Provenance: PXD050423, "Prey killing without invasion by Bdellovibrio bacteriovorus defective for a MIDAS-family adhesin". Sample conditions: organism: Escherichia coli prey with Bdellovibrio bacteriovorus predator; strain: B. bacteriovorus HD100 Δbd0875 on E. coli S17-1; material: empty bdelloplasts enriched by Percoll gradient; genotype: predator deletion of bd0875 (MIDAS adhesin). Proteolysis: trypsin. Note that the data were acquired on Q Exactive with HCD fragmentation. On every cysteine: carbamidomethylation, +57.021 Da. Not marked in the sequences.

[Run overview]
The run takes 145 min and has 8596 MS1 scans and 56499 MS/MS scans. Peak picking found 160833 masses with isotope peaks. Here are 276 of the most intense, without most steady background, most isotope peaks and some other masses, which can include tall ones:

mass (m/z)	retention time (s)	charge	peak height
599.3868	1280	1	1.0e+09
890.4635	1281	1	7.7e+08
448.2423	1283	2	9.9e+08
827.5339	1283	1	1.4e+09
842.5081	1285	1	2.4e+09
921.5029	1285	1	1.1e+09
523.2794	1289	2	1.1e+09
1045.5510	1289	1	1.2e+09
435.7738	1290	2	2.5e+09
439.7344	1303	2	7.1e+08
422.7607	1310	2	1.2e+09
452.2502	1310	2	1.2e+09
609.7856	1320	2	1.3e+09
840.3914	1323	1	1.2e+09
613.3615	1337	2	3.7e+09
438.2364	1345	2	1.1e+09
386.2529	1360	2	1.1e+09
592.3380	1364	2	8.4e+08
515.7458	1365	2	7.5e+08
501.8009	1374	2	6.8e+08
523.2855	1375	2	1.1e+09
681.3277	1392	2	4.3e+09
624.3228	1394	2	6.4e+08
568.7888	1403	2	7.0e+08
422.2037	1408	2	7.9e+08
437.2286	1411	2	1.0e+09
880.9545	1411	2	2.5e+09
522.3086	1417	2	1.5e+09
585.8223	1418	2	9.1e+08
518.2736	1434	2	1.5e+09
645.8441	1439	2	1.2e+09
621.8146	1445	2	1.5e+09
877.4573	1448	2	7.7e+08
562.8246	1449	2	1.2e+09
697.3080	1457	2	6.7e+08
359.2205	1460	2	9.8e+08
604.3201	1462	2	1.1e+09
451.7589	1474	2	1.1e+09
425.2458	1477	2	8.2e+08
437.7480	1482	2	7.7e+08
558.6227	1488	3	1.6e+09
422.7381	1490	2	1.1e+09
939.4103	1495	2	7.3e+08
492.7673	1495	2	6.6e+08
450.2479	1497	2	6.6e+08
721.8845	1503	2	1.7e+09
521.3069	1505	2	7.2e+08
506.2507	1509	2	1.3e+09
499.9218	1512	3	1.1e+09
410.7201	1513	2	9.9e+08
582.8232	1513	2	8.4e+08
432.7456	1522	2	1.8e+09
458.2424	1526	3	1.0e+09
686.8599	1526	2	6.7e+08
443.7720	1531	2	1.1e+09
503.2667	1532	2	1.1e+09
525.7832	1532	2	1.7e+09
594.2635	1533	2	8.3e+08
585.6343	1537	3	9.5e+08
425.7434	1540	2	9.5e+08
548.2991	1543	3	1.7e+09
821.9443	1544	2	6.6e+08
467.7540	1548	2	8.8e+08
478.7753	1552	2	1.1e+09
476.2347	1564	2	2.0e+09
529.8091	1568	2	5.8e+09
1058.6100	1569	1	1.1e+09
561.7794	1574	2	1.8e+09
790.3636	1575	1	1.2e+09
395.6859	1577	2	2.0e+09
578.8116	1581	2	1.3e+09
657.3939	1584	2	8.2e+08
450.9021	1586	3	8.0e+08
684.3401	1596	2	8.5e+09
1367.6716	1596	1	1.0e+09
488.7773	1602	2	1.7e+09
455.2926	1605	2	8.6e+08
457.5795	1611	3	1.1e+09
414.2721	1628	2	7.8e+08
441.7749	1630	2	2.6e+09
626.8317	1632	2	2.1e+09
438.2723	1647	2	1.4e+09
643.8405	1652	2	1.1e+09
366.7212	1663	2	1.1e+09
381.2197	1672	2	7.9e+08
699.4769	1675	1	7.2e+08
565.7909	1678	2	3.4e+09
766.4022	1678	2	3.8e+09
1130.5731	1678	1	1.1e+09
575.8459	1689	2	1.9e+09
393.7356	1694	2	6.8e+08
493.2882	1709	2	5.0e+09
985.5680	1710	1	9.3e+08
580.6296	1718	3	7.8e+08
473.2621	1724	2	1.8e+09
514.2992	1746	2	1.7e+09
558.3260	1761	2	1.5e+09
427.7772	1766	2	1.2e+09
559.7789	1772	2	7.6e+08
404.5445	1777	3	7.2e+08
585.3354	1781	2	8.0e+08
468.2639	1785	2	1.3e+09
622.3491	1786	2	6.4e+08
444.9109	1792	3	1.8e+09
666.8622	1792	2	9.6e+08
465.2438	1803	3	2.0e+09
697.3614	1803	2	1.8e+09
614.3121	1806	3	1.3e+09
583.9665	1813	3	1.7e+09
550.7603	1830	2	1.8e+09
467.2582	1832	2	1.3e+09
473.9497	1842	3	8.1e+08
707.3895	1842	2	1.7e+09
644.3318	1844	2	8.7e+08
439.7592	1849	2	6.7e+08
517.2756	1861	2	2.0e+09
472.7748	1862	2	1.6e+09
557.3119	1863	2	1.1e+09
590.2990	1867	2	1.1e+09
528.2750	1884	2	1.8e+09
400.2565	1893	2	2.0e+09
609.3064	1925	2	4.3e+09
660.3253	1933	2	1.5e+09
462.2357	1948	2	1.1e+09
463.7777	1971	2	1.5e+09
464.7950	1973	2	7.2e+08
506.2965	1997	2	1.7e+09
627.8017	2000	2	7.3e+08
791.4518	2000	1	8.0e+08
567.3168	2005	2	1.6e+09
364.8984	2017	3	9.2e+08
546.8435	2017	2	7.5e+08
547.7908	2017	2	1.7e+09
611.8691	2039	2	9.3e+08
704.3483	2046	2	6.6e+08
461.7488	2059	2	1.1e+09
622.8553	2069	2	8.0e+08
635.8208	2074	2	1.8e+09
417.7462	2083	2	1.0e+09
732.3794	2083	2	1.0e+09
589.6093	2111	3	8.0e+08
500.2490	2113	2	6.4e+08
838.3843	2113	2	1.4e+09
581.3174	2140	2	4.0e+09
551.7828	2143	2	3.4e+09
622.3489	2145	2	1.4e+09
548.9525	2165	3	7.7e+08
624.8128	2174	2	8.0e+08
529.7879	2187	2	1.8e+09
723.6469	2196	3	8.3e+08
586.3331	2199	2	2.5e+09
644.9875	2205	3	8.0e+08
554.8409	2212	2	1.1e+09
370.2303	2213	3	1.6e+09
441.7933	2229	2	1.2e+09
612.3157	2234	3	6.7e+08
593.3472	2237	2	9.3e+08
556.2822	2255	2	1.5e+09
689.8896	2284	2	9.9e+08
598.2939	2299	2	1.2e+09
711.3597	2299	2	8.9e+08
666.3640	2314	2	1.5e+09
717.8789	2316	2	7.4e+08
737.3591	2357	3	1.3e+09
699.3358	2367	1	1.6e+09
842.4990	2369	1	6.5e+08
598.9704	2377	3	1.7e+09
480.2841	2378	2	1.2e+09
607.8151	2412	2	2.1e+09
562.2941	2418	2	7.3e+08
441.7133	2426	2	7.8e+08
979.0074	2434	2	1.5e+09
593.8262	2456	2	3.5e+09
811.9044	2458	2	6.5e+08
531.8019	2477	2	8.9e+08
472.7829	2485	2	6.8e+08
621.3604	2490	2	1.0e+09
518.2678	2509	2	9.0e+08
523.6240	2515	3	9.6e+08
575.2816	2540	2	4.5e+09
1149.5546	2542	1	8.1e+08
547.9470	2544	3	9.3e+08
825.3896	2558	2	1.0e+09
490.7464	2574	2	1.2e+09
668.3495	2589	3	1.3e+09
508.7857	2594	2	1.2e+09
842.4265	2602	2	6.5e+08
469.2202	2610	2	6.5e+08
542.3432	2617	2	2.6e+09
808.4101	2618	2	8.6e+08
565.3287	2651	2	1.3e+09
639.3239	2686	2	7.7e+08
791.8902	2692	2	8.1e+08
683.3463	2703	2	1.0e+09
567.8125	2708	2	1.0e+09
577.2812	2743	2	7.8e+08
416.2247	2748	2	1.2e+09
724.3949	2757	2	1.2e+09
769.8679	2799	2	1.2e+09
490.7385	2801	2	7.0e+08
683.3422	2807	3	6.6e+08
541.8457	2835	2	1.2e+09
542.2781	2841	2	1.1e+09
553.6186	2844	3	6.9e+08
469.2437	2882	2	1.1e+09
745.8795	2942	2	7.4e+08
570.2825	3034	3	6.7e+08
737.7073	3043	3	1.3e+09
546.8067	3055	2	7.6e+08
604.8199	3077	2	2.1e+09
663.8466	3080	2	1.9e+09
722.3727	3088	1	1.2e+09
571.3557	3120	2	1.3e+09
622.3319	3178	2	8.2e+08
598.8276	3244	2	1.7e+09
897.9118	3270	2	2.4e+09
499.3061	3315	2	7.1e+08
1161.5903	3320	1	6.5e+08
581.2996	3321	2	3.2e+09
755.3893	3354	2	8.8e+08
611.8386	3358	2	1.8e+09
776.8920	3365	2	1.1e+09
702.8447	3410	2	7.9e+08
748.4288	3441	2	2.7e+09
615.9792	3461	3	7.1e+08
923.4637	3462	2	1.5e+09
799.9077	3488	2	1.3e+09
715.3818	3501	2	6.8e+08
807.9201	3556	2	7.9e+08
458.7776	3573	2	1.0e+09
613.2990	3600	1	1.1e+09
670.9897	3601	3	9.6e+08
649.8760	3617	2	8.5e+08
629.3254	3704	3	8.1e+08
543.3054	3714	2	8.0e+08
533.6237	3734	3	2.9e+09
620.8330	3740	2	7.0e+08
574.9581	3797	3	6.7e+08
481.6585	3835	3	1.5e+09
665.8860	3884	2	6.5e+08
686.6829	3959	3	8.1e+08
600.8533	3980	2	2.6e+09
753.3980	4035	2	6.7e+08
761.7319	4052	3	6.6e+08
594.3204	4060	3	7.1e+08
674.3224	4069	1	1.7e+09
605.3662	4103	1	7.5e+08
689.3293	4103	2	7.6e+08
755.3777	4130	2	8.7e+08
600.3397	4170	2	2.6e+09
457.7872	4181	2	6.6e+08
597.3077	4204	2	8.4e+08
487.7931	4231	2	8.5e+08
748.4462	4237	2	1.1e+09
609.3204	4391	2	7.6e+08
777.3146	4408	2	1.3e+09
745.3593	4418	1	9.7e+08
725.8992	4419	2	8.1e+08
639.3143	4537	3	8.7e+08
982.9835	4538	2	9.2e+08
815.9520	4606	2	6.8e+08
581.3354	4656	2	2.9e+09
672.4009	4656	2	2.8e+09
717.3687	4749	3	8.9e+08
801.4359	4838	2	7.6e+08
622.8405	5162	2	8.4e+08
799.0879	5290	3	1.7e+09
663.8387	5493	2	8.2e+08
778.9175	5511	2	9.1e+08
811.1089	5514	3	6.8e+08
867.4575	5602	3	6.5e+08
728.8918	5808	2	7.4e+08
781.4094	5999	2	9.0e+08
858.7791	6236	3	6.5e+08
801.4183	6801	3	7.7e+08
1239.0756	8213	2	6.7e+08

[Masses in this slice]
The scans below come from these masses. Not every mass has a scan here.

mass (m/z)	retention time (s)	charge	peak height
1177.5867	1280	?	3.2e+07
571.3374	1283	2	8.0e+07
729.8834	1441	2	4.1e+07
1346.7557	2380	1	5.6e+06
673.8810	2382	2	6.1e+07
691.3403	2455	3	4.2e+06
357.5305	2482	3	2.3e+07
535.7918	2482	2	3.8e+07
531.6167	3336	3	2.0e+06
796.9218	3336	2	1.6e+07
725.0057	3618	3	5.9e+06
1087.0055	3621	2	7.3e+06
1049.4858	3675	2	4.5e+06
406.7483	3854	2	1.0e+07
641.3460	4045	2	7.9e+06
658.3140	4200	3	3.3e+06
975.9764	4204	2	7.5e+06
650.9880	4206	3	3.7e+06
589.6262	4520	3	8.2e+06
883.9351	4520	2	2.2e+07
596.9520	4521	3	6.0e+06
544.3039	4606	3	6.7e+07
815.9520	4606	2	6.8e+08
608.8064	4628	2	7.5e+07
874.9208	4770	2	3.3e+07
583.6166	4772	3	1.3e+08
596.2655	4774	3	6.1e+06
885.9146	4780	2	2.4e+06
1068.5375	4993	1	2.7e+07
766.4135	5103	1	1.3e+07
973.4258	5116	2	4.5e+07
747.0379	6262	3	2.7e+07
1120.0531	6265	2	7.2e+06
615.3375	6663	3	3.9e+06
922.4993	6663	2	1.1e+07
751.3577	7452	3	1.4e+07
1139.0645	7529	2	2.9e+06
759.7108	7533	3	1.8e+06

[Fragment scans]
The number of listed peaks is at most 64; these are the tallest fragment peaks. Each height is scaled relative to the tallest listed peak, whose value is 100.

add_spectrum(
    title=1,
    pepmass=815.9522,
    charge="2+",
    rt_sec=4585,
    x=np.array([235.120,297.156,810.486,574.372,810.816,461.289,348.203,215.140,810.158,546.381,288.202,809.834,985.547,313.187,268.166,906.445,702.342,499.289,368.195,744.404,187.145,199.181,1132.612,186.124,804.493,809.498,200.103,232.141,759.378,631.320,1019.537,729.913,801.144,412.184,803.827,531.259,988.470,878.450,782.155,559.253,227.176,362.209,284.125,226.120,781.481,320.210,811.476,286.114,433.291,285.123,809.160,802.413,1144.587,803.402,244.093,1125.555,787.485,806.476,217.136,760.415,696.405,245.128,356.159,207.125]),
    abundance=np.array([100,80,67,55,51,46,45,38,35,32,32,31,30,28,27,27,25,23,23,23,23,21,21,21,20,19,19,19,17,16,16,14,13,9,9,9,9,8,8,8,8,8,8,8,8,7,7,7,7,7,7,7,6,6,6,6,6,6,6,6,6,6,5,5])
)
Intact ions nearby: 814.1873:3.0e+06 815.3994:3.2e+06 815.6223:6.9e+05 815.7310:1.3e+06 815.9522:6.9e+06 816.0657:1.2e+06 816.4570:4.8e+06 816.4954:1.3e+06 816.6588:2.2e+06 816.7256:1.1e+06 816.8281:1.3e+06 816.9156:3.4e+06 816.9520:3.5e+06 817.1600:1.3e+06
Likeliest peptide: LLPHIPADQFPAQAL [moderate, 75%]
Fragment matches: 199.181 [a2]; 227.176 [b2]; 313.187 [y3-H2O]; 433.291 [a4]; 461.289 [b4]; 499.289 [y5]; 546.381 [a5]; 574.372 [b5]; 985.547 [b9]; 1132.612 [b10]

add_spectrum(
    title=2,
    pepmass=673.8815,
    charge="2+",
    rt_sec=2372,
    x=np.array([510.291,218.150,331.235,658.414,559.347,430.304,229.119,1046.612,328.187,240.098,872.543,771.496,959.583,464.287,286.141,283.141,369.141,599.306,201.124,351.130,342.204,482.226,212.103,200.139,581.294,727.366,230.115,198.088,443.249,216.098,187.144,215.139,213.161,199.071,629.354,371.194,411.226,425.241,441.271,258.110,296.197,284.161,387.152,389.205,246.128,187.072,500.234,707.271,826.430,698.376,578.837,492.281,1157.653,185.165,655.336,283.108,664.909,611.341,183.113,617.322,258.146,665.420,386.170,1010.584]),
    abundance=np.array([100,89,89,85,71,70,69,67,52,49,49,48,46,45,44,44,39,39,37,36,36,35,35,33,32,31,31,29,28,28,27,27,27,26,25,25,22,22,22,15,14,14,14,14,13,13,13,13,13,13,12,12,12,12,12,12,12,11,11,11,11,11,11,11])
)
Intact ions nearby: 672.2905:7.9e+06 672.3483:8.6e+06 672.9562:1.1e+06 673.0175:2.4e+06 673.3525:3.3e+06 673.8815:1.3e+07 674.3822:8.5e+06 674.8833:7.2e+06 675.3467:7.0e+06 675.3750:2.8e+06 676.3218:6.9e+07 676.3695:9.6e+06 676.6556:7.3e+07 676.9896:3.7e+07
Likeliest peptide: ATQSSTLVEVLAK [very high, 99%]
Fragment matches: 200.139 [y2-H2O]; 201.124 [y2-NH3]; 218.150 [y2]; 283.141 [b3-H2O]; 328.187 [int. VEV]; 331.235 [y3]; 342.204 [int. LVE]; 389.205 [int. SSTL]; 430.304 [y4]; 441.271 [int. LVEV]; 443.249 [int. TLVE]; 559.347 [y5]; 578.837 [y11-H2O^2]; 629.354 [y12-H2O^2]; 658.414 [y6]; 771.496 [y7]; 872.543 [y8]; 959.583 [y9]; 1046.612 [y10]; 1157.653 [y11-NH3]

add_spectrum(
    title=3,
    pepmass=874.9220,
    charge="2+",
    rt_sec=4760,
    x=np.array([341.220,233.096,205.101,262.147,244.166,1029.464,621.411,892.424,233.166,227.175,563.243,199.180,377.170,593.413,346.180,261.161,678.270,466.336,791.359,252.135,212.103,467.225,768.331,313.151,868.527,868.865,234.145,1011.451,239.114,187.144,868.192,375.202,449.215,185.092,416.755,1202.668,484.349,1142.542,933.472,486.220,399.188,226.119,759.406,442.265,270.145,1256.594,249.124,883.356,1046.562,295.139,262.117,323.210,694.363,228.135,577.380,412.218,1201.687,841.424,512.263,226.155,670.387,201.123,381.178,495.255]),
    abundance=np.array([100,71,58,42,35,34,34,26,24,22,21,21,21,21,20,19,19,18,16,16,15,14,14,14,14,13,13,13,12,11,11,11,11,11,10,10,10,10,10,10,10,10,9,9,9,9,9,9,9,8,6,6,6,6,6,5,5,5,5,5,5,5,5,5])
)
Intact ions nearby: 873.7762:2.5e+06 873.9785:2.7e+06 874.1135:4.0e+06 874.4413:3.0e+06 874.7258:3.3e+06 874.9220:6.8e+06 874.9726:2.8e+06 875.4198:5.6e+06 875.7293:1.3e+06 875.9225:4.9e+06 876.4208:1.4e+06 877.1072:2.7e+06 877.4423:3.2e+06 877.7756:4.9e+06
Likeliest peptide: TMLFNIHTLDWDDK [very high, 99%]
Fragment matches: 205.101 [a2]; 233.096 [b2]; 346.180 [b3]; 375.202 [int. LFN]; 377.170 [y3]; 467.225 [int. HTLD]; 512.263 [int. FNIH]; 563.243 [y4]; 678.270 [y5]; 791.359 [y6]; 1011.451 [y8-H2O]; 1029.464 [y8]; 1142.542 [y9]; 1256.594 [y10]

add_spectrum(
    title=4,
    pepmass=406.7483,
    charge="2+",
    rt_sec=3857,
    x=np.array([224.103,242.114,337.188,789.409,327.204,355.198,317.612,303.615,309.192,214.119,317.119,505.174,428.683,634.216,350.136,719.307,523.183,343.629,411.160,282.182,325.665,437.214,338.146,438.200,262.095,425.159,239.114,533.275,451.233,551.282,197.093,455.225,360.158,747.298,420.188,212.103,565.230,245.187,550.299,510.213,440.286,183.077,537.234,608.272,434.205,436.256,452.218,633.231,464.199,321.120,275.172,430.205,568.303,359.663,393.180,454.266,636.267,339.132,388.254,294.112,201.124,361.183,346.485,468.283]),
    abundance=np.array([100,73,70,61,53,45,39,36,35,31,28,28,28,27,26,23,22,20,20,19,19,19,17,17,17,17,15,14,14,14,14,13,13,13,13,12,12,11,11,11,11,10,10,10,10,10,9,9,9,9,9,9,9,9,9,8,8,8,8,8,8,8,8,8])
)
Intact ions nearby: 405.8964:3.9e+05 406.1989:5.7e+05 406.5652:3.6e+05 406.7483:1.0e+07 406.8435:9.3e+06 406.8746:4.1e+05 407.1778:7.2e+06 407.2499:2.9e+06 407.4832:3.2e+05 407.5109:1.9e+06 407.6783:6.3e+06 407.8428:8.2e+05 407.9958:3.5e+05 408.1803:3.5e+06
Likeliest peptide: VNPGSIIL [very low, 35%]
Fragment matches: 197.093 [b2-NH3]; 214.119 [b2]; 245.187 [y2]; 437.214 [b5-H2O]; 438.200 [b5-NH3]; 455.225 [b5]; 550.299 [b6-H2O]; 551.282 [b6-NH3]; 568.303 [b6]

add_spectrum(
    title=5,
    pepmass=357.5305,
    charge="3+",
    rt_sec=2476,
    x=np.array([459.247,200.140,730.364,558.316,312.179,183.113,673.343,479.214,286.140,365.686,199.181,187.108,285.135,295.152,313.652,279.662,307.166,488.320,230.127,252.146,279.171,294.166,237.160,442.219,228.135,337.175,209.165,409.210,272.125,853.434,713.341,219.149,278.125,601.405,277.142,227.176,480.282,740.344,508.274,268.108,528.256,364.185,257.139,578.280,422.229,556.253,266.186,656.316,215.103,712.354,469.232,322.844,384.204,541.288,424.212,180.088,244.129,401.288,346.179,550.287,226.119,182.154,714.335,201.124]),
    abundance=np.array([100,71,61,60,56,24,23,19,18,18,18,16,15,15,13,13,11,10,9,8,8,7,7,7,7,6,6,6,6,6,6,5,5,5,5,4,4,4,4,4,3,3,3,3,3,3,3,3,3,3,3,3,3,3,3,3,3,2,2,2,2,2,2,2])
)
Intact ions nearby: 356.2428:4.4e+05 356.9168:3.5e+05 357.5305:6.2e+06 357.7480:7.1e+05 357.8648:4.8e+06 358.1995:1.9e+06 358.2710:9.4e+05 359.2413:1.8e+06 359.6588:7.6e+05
Likeliest peptide: NILGDVFHR [very high, 99%]
Fragment matches: 187.108 [int. DV-CO]; 199.181 [int. IL-CO]; 200.140 [a2]; 215.103 [int. DV]; 227.176 [int. IL]; 228.135 [b2]; 230.127 [y3^2]; 257.139 [int. FH-CO]; 272.125 [int. GDV]; 279.662 [y4^2]; 285.135 [int. FH]; 286.140 [int. LGD]; 294.166 [y2-H2O]; 295.152 [y2-NH3]; 312.179 [y2]; 337.175 [y5^2]; 365.686 [y6^2]; 384.204 [int. VFH]; 422.229 [y7^2]; 442.219 [y3-NH3]; 459.247 [y3]; 541.288 [y4-NH3]; 558.316 [y4]; 656.316 [y5-NH3]; 673.343 [y5]; 712.354 [y6-H2O]; 713.341 [y6-NH3]; 730.364 [y6]

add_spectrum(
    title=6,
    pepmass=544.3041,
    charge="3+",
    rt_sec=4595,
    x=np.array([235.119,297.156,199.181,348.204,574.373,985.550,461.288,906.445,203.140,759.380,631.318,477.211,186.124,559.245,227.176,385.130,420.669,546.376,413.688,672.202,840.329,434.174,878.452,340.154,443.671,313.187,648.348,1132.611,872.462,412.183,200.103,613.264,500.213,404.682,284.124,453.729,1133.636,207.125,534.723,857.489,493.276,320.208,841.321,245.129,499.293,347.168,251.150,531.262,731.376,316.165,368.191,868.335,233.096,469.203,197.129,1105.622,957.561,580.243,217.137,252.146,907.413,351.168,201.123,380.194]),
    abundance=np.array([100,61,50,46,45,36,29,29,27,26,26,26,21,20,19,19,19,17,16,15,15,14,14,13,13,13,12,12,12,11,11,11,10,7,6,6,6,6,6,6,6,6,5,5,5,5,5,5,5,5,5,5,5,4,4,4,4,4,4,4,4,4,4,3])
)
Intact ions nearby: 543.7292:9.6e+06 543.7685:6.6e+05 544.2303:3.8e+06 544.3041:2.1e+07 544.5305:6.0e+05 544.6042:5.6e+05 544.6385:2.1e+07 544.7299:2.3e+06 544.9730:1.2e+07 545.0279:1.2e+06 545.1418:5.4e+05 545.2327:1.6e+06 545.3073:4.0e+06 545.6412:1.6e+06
Likeliest peptide: LLPHIPADQFPAQAL [very high, 99%]
Fragment matches: 199.181 [a2]; 203.140 [y2]; 227.176 [b2]; 284.124 [int. PAD]; 297.156 [int. PAQ]; 313.187 [y3-H2O]; 316.165 [int. FPA]; 348.204 [int. LPH]; 368.191 [int. PAQA]; 412.183 [int. PADQ]; 461.288 [b4]; 493.276 [b9^2]; 499.293 [y5]; 546.376 [a5]; 574.373 [b5]; 631.318 [int. PHIPAD]; 857.489 [b8]; 985.550 [b9]; 1132.611 [b10]

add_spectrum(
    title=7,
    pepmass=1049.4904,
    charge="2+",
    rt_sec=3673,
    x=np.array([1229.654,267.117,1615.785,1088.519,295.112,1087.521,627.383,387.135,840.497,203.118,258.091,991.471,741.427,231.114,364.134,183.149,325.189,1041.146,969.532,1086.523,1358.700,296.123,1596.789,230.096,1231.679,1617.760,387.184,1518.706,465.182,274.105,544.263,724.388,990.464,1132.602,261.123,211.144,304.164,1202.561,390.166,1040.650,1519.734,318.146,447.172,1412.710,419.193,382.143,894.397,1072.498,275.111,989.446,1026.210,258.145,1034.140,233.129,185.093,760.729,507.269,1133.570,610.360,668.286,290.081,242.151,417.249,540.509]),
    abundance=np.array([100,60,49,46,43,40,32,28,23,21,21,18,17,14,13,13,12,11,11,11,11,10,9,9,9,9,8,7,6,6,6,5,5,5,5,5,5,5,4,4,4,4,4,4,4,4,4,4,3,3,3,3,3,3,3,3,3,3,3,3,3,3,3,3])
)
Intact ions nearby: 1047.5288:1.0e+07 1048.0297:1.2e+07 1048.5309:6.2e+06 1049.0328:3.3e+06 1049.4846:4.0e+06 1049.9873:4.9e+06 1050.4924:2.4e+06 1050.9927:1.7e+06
Likeliest peptide: M[Oxidation]FSTPCEPYEVNPILER [very high, 99%]
Fragment matches: 183.149 [int. PI-CO]; 211.144 [int. PI]; 230.096 [int. PC-CO]; 231.114 [b2-CH4SO]; 233.129 [int. PY-CO]; 258.091 [int. PC]; 261.123 [int. PY]; 267.117 [a2]; 290.081 [int. CE]; 295.112 [b2]; 304.164 [y2]; 318.146 [b3-CH4SO]; 325.189 [int. NPI]; 364.134 [b3-H2O]; 382.143 [b3]; 387.135 [int. PCE]; 390.166 [int. EPY]; 417.249 [y3]; 419.193 [b4-CH4SO]; 465.182 [b4-H2O]; 610.360 [y5-NH3]; 627.383 [y5]; 741.427 [y6]; 840.497 [y7]; 969.532 [y8]; 1132.602 [y9]; 1229.654 [y10]; 1358.700 [y11]; 1615.785 [y13]

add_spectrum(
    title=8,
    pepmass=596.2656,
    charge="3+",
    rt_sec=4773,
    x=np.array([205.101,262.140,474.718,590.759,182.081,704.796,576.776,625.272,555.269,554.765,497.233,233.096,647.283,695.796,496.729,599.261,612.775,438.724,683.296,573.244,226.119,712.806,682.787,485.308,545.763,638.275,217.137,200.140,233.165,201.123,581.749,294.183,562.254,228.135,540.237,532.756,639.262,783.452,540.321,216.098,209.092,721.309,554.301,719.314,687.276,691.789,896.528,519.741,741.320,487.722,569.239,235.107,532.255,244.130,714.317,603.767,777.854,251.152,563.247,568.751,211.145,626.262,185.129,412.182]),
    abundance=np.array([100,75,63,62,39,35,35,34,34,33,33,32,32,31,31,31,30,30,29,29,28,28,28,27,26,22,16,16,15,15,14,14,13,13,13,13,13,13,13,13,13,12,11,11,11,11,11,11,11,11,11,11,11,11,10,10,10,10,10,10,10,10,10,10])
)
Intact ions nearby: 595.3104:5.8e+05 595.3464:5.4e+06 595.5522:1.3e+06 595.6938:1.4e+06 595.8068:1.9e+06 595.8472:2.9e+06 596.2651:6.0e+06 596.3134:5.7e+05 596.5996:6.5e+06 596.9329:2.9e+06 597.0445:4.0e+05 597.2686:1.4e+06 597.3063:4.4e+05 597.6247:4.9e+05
Likeliest peptide: TMLFNIHTLDWDDK plus a calcium ion in place of two protons (+37.947 Da), site not determined [low, 40%]
Fragment matches: 205.101 [a2]; 233.096 [b2]; 244.130 [y2-H2O]; 262.140 [y2]; 563.247 [y4]; 581.749 [y9-H2O^2]; 603.767 [b10-H2O^2]; 612.775 [b10^2]; 639.262 [y10-NH3^2]; 721.309 [y11^2]; 777.854 [y12^2]

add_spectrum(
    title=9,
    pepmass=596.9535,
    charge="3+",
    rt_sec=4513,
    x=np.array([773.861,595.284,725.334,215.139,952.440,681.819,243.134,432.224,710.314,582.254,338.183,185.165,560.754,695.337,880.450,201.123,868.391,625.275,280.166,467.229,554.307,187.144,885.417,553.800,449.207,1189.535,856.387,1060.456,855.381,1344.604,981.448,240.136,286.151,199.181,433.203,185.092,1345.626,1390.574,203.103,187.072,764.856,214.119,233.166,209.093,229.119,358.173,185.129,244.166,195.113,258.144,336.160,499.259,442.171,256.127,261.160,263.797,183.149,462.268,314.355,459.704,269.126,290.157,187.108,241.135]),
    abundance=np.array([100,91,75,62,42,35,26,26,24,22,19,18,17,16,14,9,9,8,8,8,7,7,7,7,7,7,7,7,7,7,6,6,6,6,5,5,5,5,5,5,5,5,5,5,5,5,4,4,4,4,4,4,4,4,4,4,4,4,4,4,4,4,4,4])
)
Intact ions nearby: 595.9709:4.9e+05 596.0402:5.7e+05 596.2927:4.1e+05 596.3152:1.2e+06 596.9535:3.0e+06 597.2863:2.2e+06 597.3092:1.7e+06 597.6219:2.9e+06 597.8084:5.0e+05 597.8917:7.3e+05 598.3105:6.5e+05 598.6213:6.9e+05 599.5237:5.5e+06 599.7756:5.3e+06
Likeliest peptide: IEPSLEAAFVDYGAER with a sodium ion in place of a proton (+21.982 Da) (unlocalised) [low, 40%]
Fragment matches: 185.092 [int. PS]; 201.123 [int. SL]; 215.139 [a2]; 243.134 [b2]; 286.151 [y2-H2O]; 358.173 [y3-NH3]; 432.224 [y4]; 595.284 [y5]; 625.275 [y11^2]; 681.819 [y12^2]; 710.314 [y6]; 725.334 [y13^2]; 764.856 [y14-H2O^2]; 773.861 [y14^2]

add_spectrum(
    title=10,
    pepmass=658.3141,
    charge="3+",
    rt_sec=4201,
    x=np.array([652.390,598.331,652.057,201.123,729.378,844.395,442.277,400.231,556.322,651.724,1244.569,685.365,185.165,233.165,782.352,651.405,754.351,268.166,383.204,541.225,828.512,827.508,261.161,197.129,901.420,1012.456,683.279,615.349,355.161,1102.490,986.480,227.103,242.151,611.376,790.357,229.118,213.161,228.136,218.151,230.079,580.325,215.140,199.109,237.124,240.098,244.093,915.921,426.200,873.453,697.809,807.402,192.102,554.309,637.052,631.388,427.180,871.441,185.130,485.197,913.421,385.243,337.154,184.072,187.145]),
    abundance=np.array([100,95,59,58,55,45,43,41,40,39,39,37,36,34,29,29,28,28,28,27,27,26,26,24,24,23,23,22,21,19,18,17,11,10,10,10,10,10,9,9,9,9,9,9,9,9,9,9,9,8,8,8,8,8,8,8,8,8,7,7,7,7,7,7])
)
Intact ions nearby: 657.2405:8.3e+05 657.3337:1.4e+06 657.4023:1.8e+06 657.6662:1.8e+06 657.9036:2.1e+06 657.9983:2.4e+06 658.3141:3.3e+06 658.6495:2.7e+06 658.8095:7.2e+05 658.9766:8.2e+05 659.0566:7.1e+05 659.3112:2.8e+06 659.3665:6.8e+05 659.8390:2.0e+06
Likeliest peptide: none found

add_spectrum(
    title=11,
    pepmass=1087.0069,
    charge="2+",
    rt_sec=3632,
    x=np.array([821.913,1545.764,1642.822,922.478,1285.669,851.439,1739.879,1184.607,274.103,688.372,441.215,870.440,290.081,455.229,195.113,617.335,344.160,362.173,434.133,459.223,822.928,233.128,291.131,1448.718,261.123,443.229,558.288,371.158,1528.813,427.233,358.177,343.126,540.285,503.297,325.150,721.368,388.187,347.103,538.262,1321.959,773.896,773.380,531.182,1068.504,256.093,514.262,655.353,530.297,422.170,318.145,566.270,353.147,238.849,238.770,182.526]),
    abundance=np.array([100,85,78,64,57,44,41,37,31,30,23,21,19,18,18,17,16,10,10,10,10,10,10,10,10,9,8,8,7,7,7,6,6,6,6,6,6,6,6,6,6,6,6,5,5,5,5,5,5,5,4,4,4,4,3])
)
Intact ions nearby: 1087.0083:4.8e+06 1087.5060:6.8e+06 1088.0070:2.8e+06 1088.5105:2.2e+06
Likeliest peptide: SGECPPPYTVYAYANSLQR [very high, 99%]
Fragment matches: 195.113 [int. PP]; 233.128 [int. PY-CO]; 256.093 [b3-H2O]; 261.123 [int. PY]; 274.103 [b3]; 290.081 [int. EC]; 344.160 [int. PYT-H2O]; 347.103 [int. GEC]; 358.177 [int. PPY]; 362.173 [int. PYT]; 434.133 [b4]; 455.229 [int. PPPY]; 459.223 [int. PPYT]; 503.297 [y4]; 531.182 [b5]; 558.288 [int. PPYTV]; 617.335 [y5]; 688.372 [y6]; 773.380 [y13^2]; 821.913 [y14^2]; 851.439 [y7]; 870.440 [y15^2]; 922.478 [y8]; 1068.504 [y9-NH3]; 1184.607 [y10]; 1285.669 [y11]; 1448.718 [y12]; 1545.764 [y13]; 1642.822 [y14]; 1739.879 [y15]

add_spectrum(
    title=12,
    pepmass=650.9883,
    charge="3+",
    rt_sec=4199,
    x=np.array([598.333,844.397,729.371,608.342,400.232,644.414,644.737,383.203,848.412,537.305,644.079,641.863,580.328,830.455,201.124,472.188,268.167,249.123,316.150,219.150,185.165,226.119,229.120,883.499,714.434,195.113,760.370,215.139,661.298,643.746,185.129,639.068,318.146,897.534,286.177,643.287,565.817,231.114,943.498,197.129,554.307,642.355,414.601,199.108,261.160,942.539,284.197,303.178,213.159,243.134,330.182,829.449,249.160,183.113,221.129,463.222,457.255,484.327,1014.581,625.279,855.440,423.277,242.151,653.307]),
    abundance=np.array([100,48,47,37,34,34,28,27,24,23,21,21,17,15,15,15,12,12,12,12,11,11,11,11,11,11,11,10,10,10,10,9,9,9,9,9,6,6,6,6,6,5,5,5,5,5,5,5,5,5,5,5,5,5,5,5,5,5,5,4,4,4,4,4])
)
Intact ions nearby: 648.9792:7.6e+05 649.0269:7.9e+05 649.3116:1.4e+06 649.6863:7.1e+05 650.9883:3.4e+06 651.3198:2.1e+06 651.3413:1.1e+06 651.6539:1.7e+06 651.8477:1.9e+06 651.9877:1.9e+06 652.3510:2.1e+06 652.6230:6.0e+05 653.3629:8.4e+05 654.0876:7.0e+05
Likeliest peptide: AAGCSTLVFTVDMPTPGAR [high, 90%]
Fragment matches: 226.119 [int. PGA]; 303.178 [y3]; 316.150 [int. TVD]; 383.203 [y4-NH3]; 400.232 [y4]; 463.222 [int. FTVD]; 580.328 [y6-H2O]; 598.333 [y6]; 643.287 [b7-H2O]; 661.298 [b7]; 729.371 [y7]; 760.370 [b8]; 844.397 [y8]

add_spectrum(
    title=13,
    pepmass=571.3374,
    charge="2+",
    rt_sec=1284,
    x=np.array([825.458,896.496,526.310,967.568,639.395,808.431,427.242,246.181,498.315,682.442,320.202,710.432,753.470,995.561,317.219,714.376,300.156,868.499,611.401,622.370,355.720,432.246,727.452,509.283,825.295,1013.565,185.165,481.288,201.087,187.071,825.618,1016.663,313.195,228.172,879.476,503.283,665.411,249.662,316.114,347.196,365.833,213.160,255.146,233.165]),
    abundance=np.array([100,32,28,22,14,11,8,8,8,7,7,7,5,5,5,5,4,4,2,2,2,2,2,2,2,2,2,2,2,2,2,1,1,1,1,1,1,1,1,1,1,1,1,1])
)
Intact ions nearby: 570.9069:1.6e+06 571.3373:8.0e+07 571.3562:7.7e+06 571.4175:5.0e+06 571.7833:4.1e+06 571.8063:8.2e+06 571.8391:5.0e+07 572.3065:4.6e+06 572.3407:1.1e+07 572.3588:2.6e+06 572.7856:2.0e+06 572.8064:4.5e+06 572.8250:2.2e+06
Likeliest peptide: RGVNVLADAVK [very high, 99%]
Fragment matches: 185.165 [int. VL-CO]; 187.071 [int. AD]; 213.160 [int. VL]; 228.172 [y2-H2O]; 246.181 [y2]; 255.146 [b5-NH3^2]; 300.156 [int. LAD]; 317.219 [y3]; 320.202 [b6^2]; 355.720 [b7^2]; 427.242 [b4]; 432.246 [y4]; 498.315 [a5]; 503.283 [y5]; 509.283 [b5-NH3]; 526.310 [b5]; 611.401 [a6]; 622.370 [b6-NH3]; 639.395 [b6]; 710.432 [b7]; 808.431 [b8-NH3]; 825.458 [b8]; 868.499 [a9]; 879.476 [b9-NH3]; 896.496 [b9]; 967.568 [a10]; 995.561 [b10]

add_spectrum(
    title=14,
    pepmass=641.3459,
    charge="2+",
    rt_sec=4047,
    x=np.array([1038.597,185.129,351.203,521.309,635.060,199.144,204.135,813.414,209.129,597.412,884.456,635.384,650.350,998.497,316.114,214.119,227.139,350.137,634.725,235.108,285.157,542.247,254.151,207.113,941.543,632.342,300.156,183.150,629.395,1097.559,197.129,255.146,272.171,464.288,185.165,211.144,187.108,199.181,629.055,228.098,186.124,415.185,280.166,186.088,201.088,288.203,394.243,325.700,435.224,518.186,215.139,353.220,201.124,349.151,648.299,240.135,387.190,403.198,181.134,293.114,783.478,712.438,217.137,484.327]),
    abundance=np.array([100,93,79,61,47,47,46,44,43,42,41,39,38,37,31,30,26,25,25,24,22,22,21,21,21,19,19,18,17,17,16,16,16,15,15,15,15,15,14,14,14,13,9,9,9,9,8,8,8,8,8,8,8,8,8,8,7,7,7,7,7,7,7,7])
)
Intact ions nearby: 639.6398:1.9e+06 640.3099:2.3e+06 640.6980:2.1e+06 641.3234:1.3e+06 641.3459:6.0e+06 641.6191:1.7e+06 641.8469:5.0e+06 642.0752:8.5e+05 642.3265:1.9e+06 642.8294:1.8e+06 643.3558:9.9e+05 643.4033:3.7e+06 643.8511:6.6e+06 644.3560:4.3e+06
Likeliest peptide: ALVNAYEGLFGK [very high, 99%]
Fragment matches: 185.129 [b2]; 186.124 [y2-H2O]; 187.108 [y2-NH3]; 204.135 [y2]; 285.157 [int. VNA]; 300.156 [int. EGL]; 349.151 [int. NAY]; 350.137 [int. YEG]; 351.203 [y3]; 464.288 [y4]; 521.309 [y5]; 632.342 [b6]; 650.350 [y6]; 813.414 [y7]; 884.456 [y8]; 998.497 [y9]; 1097.559 [y10]

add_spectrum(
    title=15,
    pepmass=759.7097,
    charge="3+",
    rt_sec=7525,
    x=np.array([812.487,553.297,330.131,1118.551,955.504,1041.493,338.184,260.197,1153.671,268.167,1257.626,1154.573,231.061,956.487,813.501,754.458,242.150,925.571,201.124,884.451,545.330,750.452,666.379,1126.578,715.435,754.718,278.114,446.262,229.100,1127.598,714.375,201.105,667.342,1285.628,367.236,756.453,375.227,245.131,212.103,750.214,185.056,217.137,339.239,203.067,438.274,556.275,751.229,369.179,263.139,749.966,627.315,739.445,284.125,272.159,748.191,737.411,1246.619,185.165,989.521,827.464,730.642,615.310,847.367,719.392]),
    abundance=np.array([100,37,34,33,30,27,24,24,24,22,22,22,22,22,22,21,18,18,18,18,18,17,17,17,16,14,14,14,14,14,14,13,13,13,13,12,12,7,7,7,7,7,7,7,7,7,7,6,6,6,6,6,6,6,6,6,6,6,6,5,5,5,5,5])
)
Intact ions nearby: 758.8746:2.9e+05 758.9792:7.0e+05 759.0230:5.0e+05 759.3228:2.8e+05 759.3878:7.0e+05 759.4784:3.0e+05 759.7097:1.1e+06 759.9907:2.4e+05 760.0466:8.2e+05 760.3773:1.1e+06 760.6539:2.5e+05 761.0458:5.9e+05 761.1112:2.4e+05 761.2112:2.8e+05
Likeliest peptide: DDVMGESLYNPMLPGIVADLK [very high, 99%]
Fragment matches: 203.067 [a2]; 231.061 [b2]; 260.197 [y2]; 268.167 [int. LPG]; 330.131 [b3]; 367.236 [int. PGIV]; 375.227 [y3]; 438.274 [int. PGIVA]; 446.262 [y4]; 545.330 [y5]; 553.297 [int. PGIVAD]; 715.435 [y7]; 812.487 [y8]; 925.571 [y9]; 1153.671 [y11]

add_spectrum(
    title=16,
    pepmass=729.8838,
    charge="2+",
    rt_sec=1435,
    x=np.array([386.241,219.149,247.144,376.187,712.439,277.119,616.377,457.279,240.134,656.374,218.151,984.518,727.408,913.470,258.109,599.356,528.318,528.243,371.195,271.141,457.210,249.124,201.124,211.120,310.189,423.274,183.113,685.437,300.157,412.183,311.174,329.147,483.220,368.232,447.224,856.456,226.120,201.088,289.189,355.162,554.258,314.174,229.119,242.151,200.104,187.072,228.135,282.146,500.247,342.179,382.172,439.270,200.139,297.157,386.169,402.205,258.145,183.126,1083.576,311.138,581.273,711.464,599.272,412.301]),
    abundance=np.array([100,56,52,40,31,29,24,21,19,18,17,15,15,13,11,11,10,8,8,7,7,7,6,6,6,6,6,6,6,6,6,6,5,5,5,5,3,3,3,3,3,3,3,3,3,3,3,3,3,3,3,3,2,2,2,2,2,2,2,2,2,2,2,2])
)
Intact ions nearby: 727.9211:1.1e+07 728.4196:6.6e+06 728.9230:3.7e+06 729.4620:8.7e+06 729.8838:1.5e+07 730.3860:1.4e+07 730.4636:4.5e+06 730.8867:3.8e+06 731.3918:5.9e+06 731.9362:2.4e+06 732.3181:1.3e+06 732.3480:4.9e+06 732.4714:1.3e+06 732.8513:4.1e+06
Likeliest peptide: VFEVAGEAGAAAPAAK [very high, 99%]
Fragment matches: 187.072 [int. GE]; 200.104 [int. AGA]; 200.139 [y2-H2O]; 201.088 [int. EA]; 201.124 [y2-NH3]; 218.151 [y2]; 219.149 [a2]; 228.135 [int. VAG]; 229.119 [int. EV]; 240.134 [int. AAP]; 247.144 [b2]; 249.124 [int. FE-CO]; 258.109 [int. AGE]; 271.141 [int. AGAA]; 277.119 [int. FE]; 282.146 [int. EVA-H2O]; 289.189 [y3]; 300.157 [int. EVA]; 311.174 [int. AAAP]; 329.147 [int. AGEA]; 368.232 [y4-H2O]; 376.187 [b3]; 386.241 [y4]; 447.224 [int. FEVA]; 457.279 [y5]; 528.318 [y6]; 599.356 [y7]; 656.374 [y8]; 727.408 [y9]; 856.456 [y10]; 913.470 [y11]; 984.518 [y12]; 1083.576 [y13]

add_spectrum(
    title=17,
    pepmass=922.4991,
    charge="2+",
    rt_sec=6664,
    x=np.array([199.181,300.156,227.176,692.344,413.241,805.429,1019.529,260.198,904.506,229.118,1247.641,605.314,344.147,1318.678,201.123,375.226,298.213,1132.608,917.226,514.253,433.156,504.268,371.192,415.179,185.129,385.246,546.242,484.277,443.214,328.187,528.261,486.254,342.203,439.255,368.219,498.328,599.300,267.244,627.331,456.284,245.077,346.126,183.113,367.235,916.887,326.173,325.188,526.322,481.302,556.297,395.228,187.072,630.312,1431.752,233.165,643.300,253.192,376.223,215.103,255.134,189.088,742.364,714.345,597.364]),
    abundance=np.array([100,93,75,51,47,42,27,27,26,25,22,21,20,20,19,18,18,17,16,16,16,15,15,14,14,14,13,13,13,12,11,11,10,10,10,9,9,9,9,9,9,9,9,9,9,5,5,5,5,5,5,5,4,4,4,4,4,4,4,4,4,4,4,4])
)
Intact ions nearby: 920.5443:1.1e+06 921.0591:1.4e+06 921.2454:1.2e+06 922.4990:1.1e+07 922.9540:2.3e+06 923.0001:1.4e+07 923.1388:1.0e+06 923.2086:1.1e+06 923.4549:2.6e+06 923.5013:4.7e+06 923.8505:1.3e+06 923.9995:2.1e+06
Likeliest peptide: LLADLADLDVLSTEDLK [very high, 99%]
Fragment matches: 183.113 [int. LS-H2O]; 185.129 [int. LA]; 187.072 [int. AD]; 189.088 [int. ST]; 199.181 [a2]; 201.123 [int. LS]; 215.103 [int. DV]; 227.176 [b2]; 229.118 [int. DL]; 245.077 [int. ED]; 260.198 [y2]; 298.213 [b3]; 300.156 [int. LAD]; 328.187 [int. LDV]; 344.147 [int. DLD]; 346.126 [int. TED]; 371.192 [int. ADLA]; 375.226 [y3]; 385.246 [a4]; 395.228 [b4-H2O]; 413.241 [b4]; 433.156 [int. STED]; 443.214 [int. DLDV]; 486.254 [y4-H2O]; 498.328 [a5]; 504.268 [y4]; 526.322 [b5]; 597.364 [b6]; 605.314 [y5]; 692.344 [y6]; 805.429 [y7]; 904.506 [y8]; 1019.529 [y9]; 1132.608 [y10]; 1247.641 [y11]; 1318.678 [y12]; 1431.752 [y13]

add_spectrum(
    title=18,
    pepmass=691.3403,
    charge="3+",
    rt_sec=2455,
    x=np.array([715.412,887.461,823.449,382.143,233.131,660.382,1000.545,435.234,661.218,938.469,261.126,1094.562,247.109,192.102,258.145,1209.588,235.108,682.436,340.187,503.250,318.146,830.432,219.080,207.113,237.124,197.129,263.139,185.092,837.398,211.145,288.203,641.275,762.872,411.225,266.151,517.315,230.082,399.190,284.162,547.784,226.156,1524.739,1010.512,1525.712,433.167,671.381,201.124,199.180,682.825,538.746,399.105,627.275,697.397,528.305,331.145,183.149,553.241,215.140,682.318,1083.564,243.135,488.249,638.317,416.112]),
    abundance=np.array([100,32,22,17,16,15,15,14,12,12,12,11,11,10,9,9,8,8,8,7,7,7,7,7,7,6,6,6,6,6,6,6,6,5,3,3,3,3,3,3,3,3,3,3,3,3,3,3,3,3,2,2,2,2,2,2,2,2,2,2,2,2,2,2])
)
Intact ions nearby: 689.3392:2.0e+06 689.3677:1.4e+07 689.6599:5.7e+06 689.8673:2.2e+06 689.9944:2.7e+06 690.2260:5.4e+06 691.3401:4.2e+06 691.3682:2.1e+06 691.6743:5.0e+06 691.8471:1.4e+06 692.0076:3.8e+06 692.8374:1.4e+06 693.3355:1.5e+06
Likeliest peptide: YTSPVSDLDGVDYPKPYR [high, 90%]
Fragment matches: 237.124 [a2]; 247.109 [b2-H2O]; 266.151 [int. SPV-H2O]; 284.162 [int. SPV]; 399.190 [int. PVSD]; 435.234 [y3]; 547.784 [y9^2]; 660.382 [y5]; 762.872 [y13^2]; 823.449 [y6]; 938.469 [y7]; 1094.562 [y9]; 1209.588 [y10]; 1524.739 [y13]

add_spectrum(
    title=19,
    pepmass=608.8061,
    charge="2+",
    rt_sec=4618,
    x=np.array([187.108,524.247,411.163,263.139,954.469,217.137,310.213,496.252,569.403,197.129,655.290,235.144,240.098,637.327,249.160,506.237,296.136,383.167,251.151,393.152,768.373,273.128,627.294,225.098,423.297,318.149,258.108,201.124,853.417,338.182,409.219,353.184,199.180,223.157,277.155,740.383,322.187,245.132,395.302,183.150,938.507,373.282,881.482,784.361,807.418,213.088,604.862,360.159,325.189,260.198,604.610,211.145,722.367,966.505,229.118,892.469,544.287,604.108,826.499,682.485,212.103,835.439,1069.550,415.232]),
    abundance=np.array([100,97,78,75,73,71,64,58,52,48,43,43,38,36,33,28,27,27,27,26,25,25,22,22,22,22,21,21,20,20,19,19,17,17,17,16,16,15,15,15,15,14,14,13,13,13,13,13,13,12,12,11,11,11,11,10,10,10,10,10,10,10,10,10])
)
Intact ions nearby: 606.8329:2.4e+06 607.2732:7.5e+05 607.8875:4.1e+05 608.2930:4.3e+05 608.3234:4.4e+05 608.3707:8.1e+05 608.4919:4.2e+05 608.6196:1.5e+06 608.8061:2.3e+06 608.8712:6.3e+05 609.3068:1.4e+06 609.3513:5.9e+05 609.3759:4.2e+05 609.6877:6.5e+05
Likeliest peptide: none found

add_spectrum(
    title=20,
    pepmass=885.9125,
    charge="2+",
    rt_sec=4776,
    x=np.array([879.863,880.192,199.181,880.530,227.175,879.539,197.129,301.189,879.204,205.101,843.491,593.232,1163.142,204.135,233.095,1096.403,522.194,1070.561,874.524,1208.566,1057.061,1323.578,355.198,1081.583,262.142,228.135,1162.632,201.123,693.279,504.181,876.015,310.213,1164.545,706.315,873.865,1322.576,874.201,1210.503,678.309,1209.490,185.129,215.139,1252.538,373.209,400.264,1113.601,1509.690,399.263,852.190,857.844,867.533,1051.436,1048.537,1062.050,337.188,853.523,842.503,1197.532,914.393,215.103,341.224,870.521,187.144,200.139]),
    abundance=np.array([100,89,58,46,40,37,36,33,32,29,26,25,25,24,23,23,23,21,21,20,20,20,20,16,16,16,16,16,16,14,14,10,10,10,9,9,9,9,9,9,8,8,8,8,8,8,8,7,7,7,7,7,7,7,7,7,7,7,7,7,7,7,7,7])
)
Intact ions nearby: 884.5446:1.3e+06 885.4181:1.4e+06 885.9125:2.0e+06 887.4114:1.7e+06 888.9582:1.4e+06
Likeliest peptide: TMLFNIHTLDWDDK with a sodium ion in place of a proton (+21.982 Da); the site is not settled [very low, 30%]
Fragment matches: 205.101 [a2]; 233.095 [b2]; 262.142 [y2]; 914.393 [y7]; 1051.436 [y8]; 1164.545 [y9]; 1509.690 [b12]

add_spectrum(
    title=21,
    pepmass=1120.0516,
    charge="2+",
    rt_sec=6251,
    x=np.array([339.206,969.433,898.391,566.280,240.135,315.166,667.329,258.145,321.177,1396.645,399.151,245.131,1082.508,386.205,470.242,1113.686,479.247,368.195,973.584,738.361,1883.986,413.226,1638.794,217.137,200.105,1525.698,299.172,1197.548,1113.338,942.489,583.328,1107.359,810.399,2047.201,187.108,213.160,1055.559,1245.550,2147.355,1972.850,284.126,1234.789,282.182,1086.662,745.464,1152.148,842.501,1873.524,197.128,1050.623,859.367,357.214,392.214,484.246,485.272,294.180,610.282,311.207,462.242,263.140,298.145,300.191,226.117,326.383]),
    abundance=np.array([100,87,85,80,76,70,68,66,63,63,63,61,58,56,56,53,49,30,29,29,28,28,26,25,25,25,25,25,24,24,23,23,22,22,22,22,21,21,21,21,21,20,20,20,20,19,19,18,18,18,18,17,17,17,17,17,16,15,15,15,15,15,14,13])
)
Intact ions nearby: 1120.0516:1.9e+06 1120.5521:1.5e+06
Likeliest peptide: GLSVLMLEAQDLACATSSASSK [very high, 99%]
Fragment matches: 187.108 [int. SV]; 200.105 [int. AQ]; 213.160 [int. VL]; 217.137 [int. LM-CO]; 240.135 [b3-H2O]; 245.131 [int. LM]; 258.145 [b3]; 282.182 [int. LSV-H2O]; 300.191 [int. LSV]; 321.177 [y3]; 339.206 [b4-H2O]; 357.214 [b4]; 392.214 [y4]; 479.247 [y5]; 566.280 [y6]; 583.328 [b6-H2O]; 667.329 [y7]; 738.361 [y8]; 898.391 [y9]; 969.433 [y10]; 1082.508 [y11]; 1197.548 [y12]; 1396.645 [y14]; 1525.698 [y15]; 1638.794 [y16]

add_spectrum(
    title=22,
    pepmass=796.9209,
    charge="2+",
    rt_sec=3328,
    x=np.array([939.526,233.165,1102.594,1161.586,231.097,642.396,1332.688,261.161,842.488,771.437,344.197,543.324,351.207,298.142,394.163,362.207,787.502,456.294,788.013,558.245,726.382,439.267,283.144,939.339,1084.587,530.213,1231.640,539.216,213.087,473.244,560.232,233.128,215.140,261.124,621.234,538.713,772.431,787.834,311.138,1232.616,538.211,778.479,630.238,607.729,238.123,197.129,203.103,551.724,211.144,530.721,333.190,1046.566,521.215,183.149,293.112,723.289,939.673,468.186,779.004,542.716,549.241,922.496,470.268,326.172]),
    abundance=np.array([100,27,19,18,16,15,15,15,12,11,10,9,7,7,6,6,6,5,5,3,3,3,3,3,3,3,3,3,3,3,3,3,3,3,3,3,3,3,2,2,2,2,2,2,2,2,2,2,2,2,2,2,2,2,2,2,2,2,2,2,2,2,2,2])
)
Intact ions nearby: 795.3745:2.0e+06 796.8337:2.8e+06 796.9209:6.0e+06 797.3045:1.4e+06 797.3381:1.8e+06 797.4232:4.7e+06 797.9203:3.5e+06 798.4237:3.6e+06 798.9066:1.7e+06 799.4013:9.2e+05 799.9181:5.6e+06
Likeliest peptide: FITEYPAEVSPLAR [very high, 99%]
Fragment matches: 183.149 [int. PL-CO]; 197.129 [int. IT-H2O]; 203.103 [int. TE-CO]; 211.144 [int. PL]; 213.087 [int. TE-H2O]; 215.140 [int. IT]; 231.097 [int. TE]; 233.128 [int. YP-CO]; 233.165 [a2]; 261.124 [int. YP]; 261.161 [b2]; 293.112 [int. EY]; 298.142 [int. PAE]; 344.197 [b3-H2O]; 362.207 [b3]; 394.163 [int. TEY]; 439.267 [y4-NH3]; 456.294 [y4]; 470.268 [y9^2]; 473.244 [b4-H2O]; 543.324 [y5]; 642.396 [y6]; 771.437 [y7]; 922.496 [y9-NH3]; 939.526 [y9]; 1084.587 [y10-H2O]; 1102.594 [y10]; 1231.640 [y11]; 1332.688 [y12]

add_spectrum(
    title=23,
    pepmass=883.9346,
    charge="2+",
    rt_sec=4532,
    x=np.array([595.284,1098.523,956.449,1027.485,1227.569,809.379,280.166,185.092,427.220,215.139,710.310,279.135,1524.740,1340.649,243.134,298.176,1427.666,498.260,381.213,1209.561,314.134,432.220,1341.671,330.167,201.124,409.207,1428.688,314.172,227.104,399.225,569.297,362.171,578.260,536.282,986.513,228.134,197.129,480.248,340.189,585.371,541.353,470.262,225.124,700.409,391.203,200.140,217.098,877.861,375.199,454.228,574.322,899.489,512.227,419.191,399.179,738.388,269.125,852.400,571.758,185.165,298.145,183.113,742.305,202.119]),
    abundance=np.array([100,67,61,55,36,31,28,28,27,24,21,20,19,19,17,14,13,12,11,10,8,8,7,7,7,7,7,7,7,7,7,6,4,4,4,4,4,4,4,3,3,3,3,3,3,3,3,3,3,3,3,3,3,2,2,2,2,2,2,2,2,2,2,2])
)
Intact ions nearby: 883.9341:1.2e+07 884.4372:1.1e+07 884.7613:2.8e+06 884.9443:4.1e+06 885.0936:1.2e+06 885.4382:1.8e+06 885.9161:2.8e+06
Likeliest peptide: IEPSLEAAFVDYGAER [very high, 99%]
Fragment matches: 183.113 [int. SL-H2O]; 185.092 [int. PS]; 201.124 [int. SL]; 215.139 [a2]; 225.124 [b2-H2O]; 227.104 [int. EP]; 243.134 [b2]; 280.166 [int. PSL-H2O]; 298.176 [int. PSL]; 314.134 [int. EPS]; 314.172 [int. LEA]; 330.167 [int. SLE]; 340.189 [b3]; 362.171 [int. FVD]; 375.199 [y3]; 399.225 [a4]; 409.207 [b4-H2O]; 419.191 [int. EAAF]; 427.220 [b4]; 432.220 [y4]; 498.260 [int. PSLEA]; 569.297 [int. PSLEAA]; 578.260 [y5-NH3]; 595.284 [y5]; 710.310 [y6]; 809.379 [y7]; 956.449 [y8]; 1027.485 [y9]; 1098.523 [y10]; 1209.561 [y11-H2O]; 1227.569 [y11]; 1340.649 [y12]; 1524.740 [y14]

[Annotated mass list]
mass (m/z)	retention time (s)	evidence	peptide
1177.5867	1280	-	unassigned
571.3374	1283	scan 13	RGVNVLADAVK
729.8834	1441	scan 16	VFEVAGEAGAAAPAAK
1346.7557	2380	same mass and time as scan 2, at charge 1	ATQSSTLVEVLAK
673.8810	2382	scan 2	ATQSSTLVEVLAK
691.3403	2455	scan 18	YTSPVSDLDGVDYPKPYR
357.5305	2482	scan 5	NILGDVFHR
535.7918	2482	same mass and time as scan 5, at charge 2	NILGDVFHR
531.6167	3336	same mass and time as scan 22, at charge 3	FITEYPAEVSPLAR
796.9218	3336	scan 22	FITEYPAEVSPLAR
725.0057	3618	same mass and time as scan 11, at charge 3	SGECPPPYTVYAYANSLQR
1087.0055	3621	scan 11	SGECPPPYTVYAYANSLQR
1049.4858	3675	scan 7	M[Oxidation]FSTPCEPYEVNPILER
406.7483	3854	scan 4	VNPGSIIL (only a guess)
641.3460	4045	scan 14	ALVNAYEGLFGK
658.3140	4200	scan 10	unassigned
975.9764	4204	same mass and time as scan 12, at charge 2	AAGCSTLVFTVDMPTPGAR
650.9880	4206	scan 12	AAGCSTLVFTVDMPTPGAR
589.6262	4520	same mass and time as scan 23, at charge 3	IEPSLEAAFVDYGAER
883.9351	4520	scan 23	IEPSLEAAFVDYGAER
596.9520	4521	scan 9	IEPSLEAAFVDYGAER plus a sodium ion in place of a proton (+21.982 Da), site not determined (only a guess)
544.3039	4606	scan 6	LLPHIPADQFPAQAL
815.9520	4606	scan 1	LLPHIPADQFPAQAL (uncertain)
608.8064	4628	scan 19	unassigned
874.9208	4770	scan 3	TMLFNIHTLDWDDK
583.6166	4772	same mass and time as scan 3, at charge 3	TMLFNIHTLDWDDK
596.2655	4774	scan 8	TMLFNIHTLDWDDK, carrying a calcium ion in place of two protons (+37.947 Da) at an undetermined site (only a guess)
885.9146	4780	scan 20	TMLFNIHTLDWDDK plus a sodium ion in place of a proton (+21.982 Da), site not determined (only a guess)
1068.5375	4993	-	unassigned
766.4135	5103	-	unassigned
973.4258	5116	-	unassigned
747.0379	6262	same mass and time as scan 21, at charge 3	GLSVLMLEAQDLACATSSASSK
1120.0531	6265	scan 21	GLSVLMLEAQDLACATSSASSK
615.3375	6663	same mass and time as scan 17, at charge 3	LLADLADLDVLSTEDLK
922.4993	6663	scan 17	LLADLADLDVLSTEDLK
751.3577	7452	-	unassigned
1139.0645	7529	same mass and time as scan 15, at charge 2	DDVMGESLYNPMLPGIVADLK
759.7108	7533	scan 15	DDVMGESLYNPMLPGIVADLK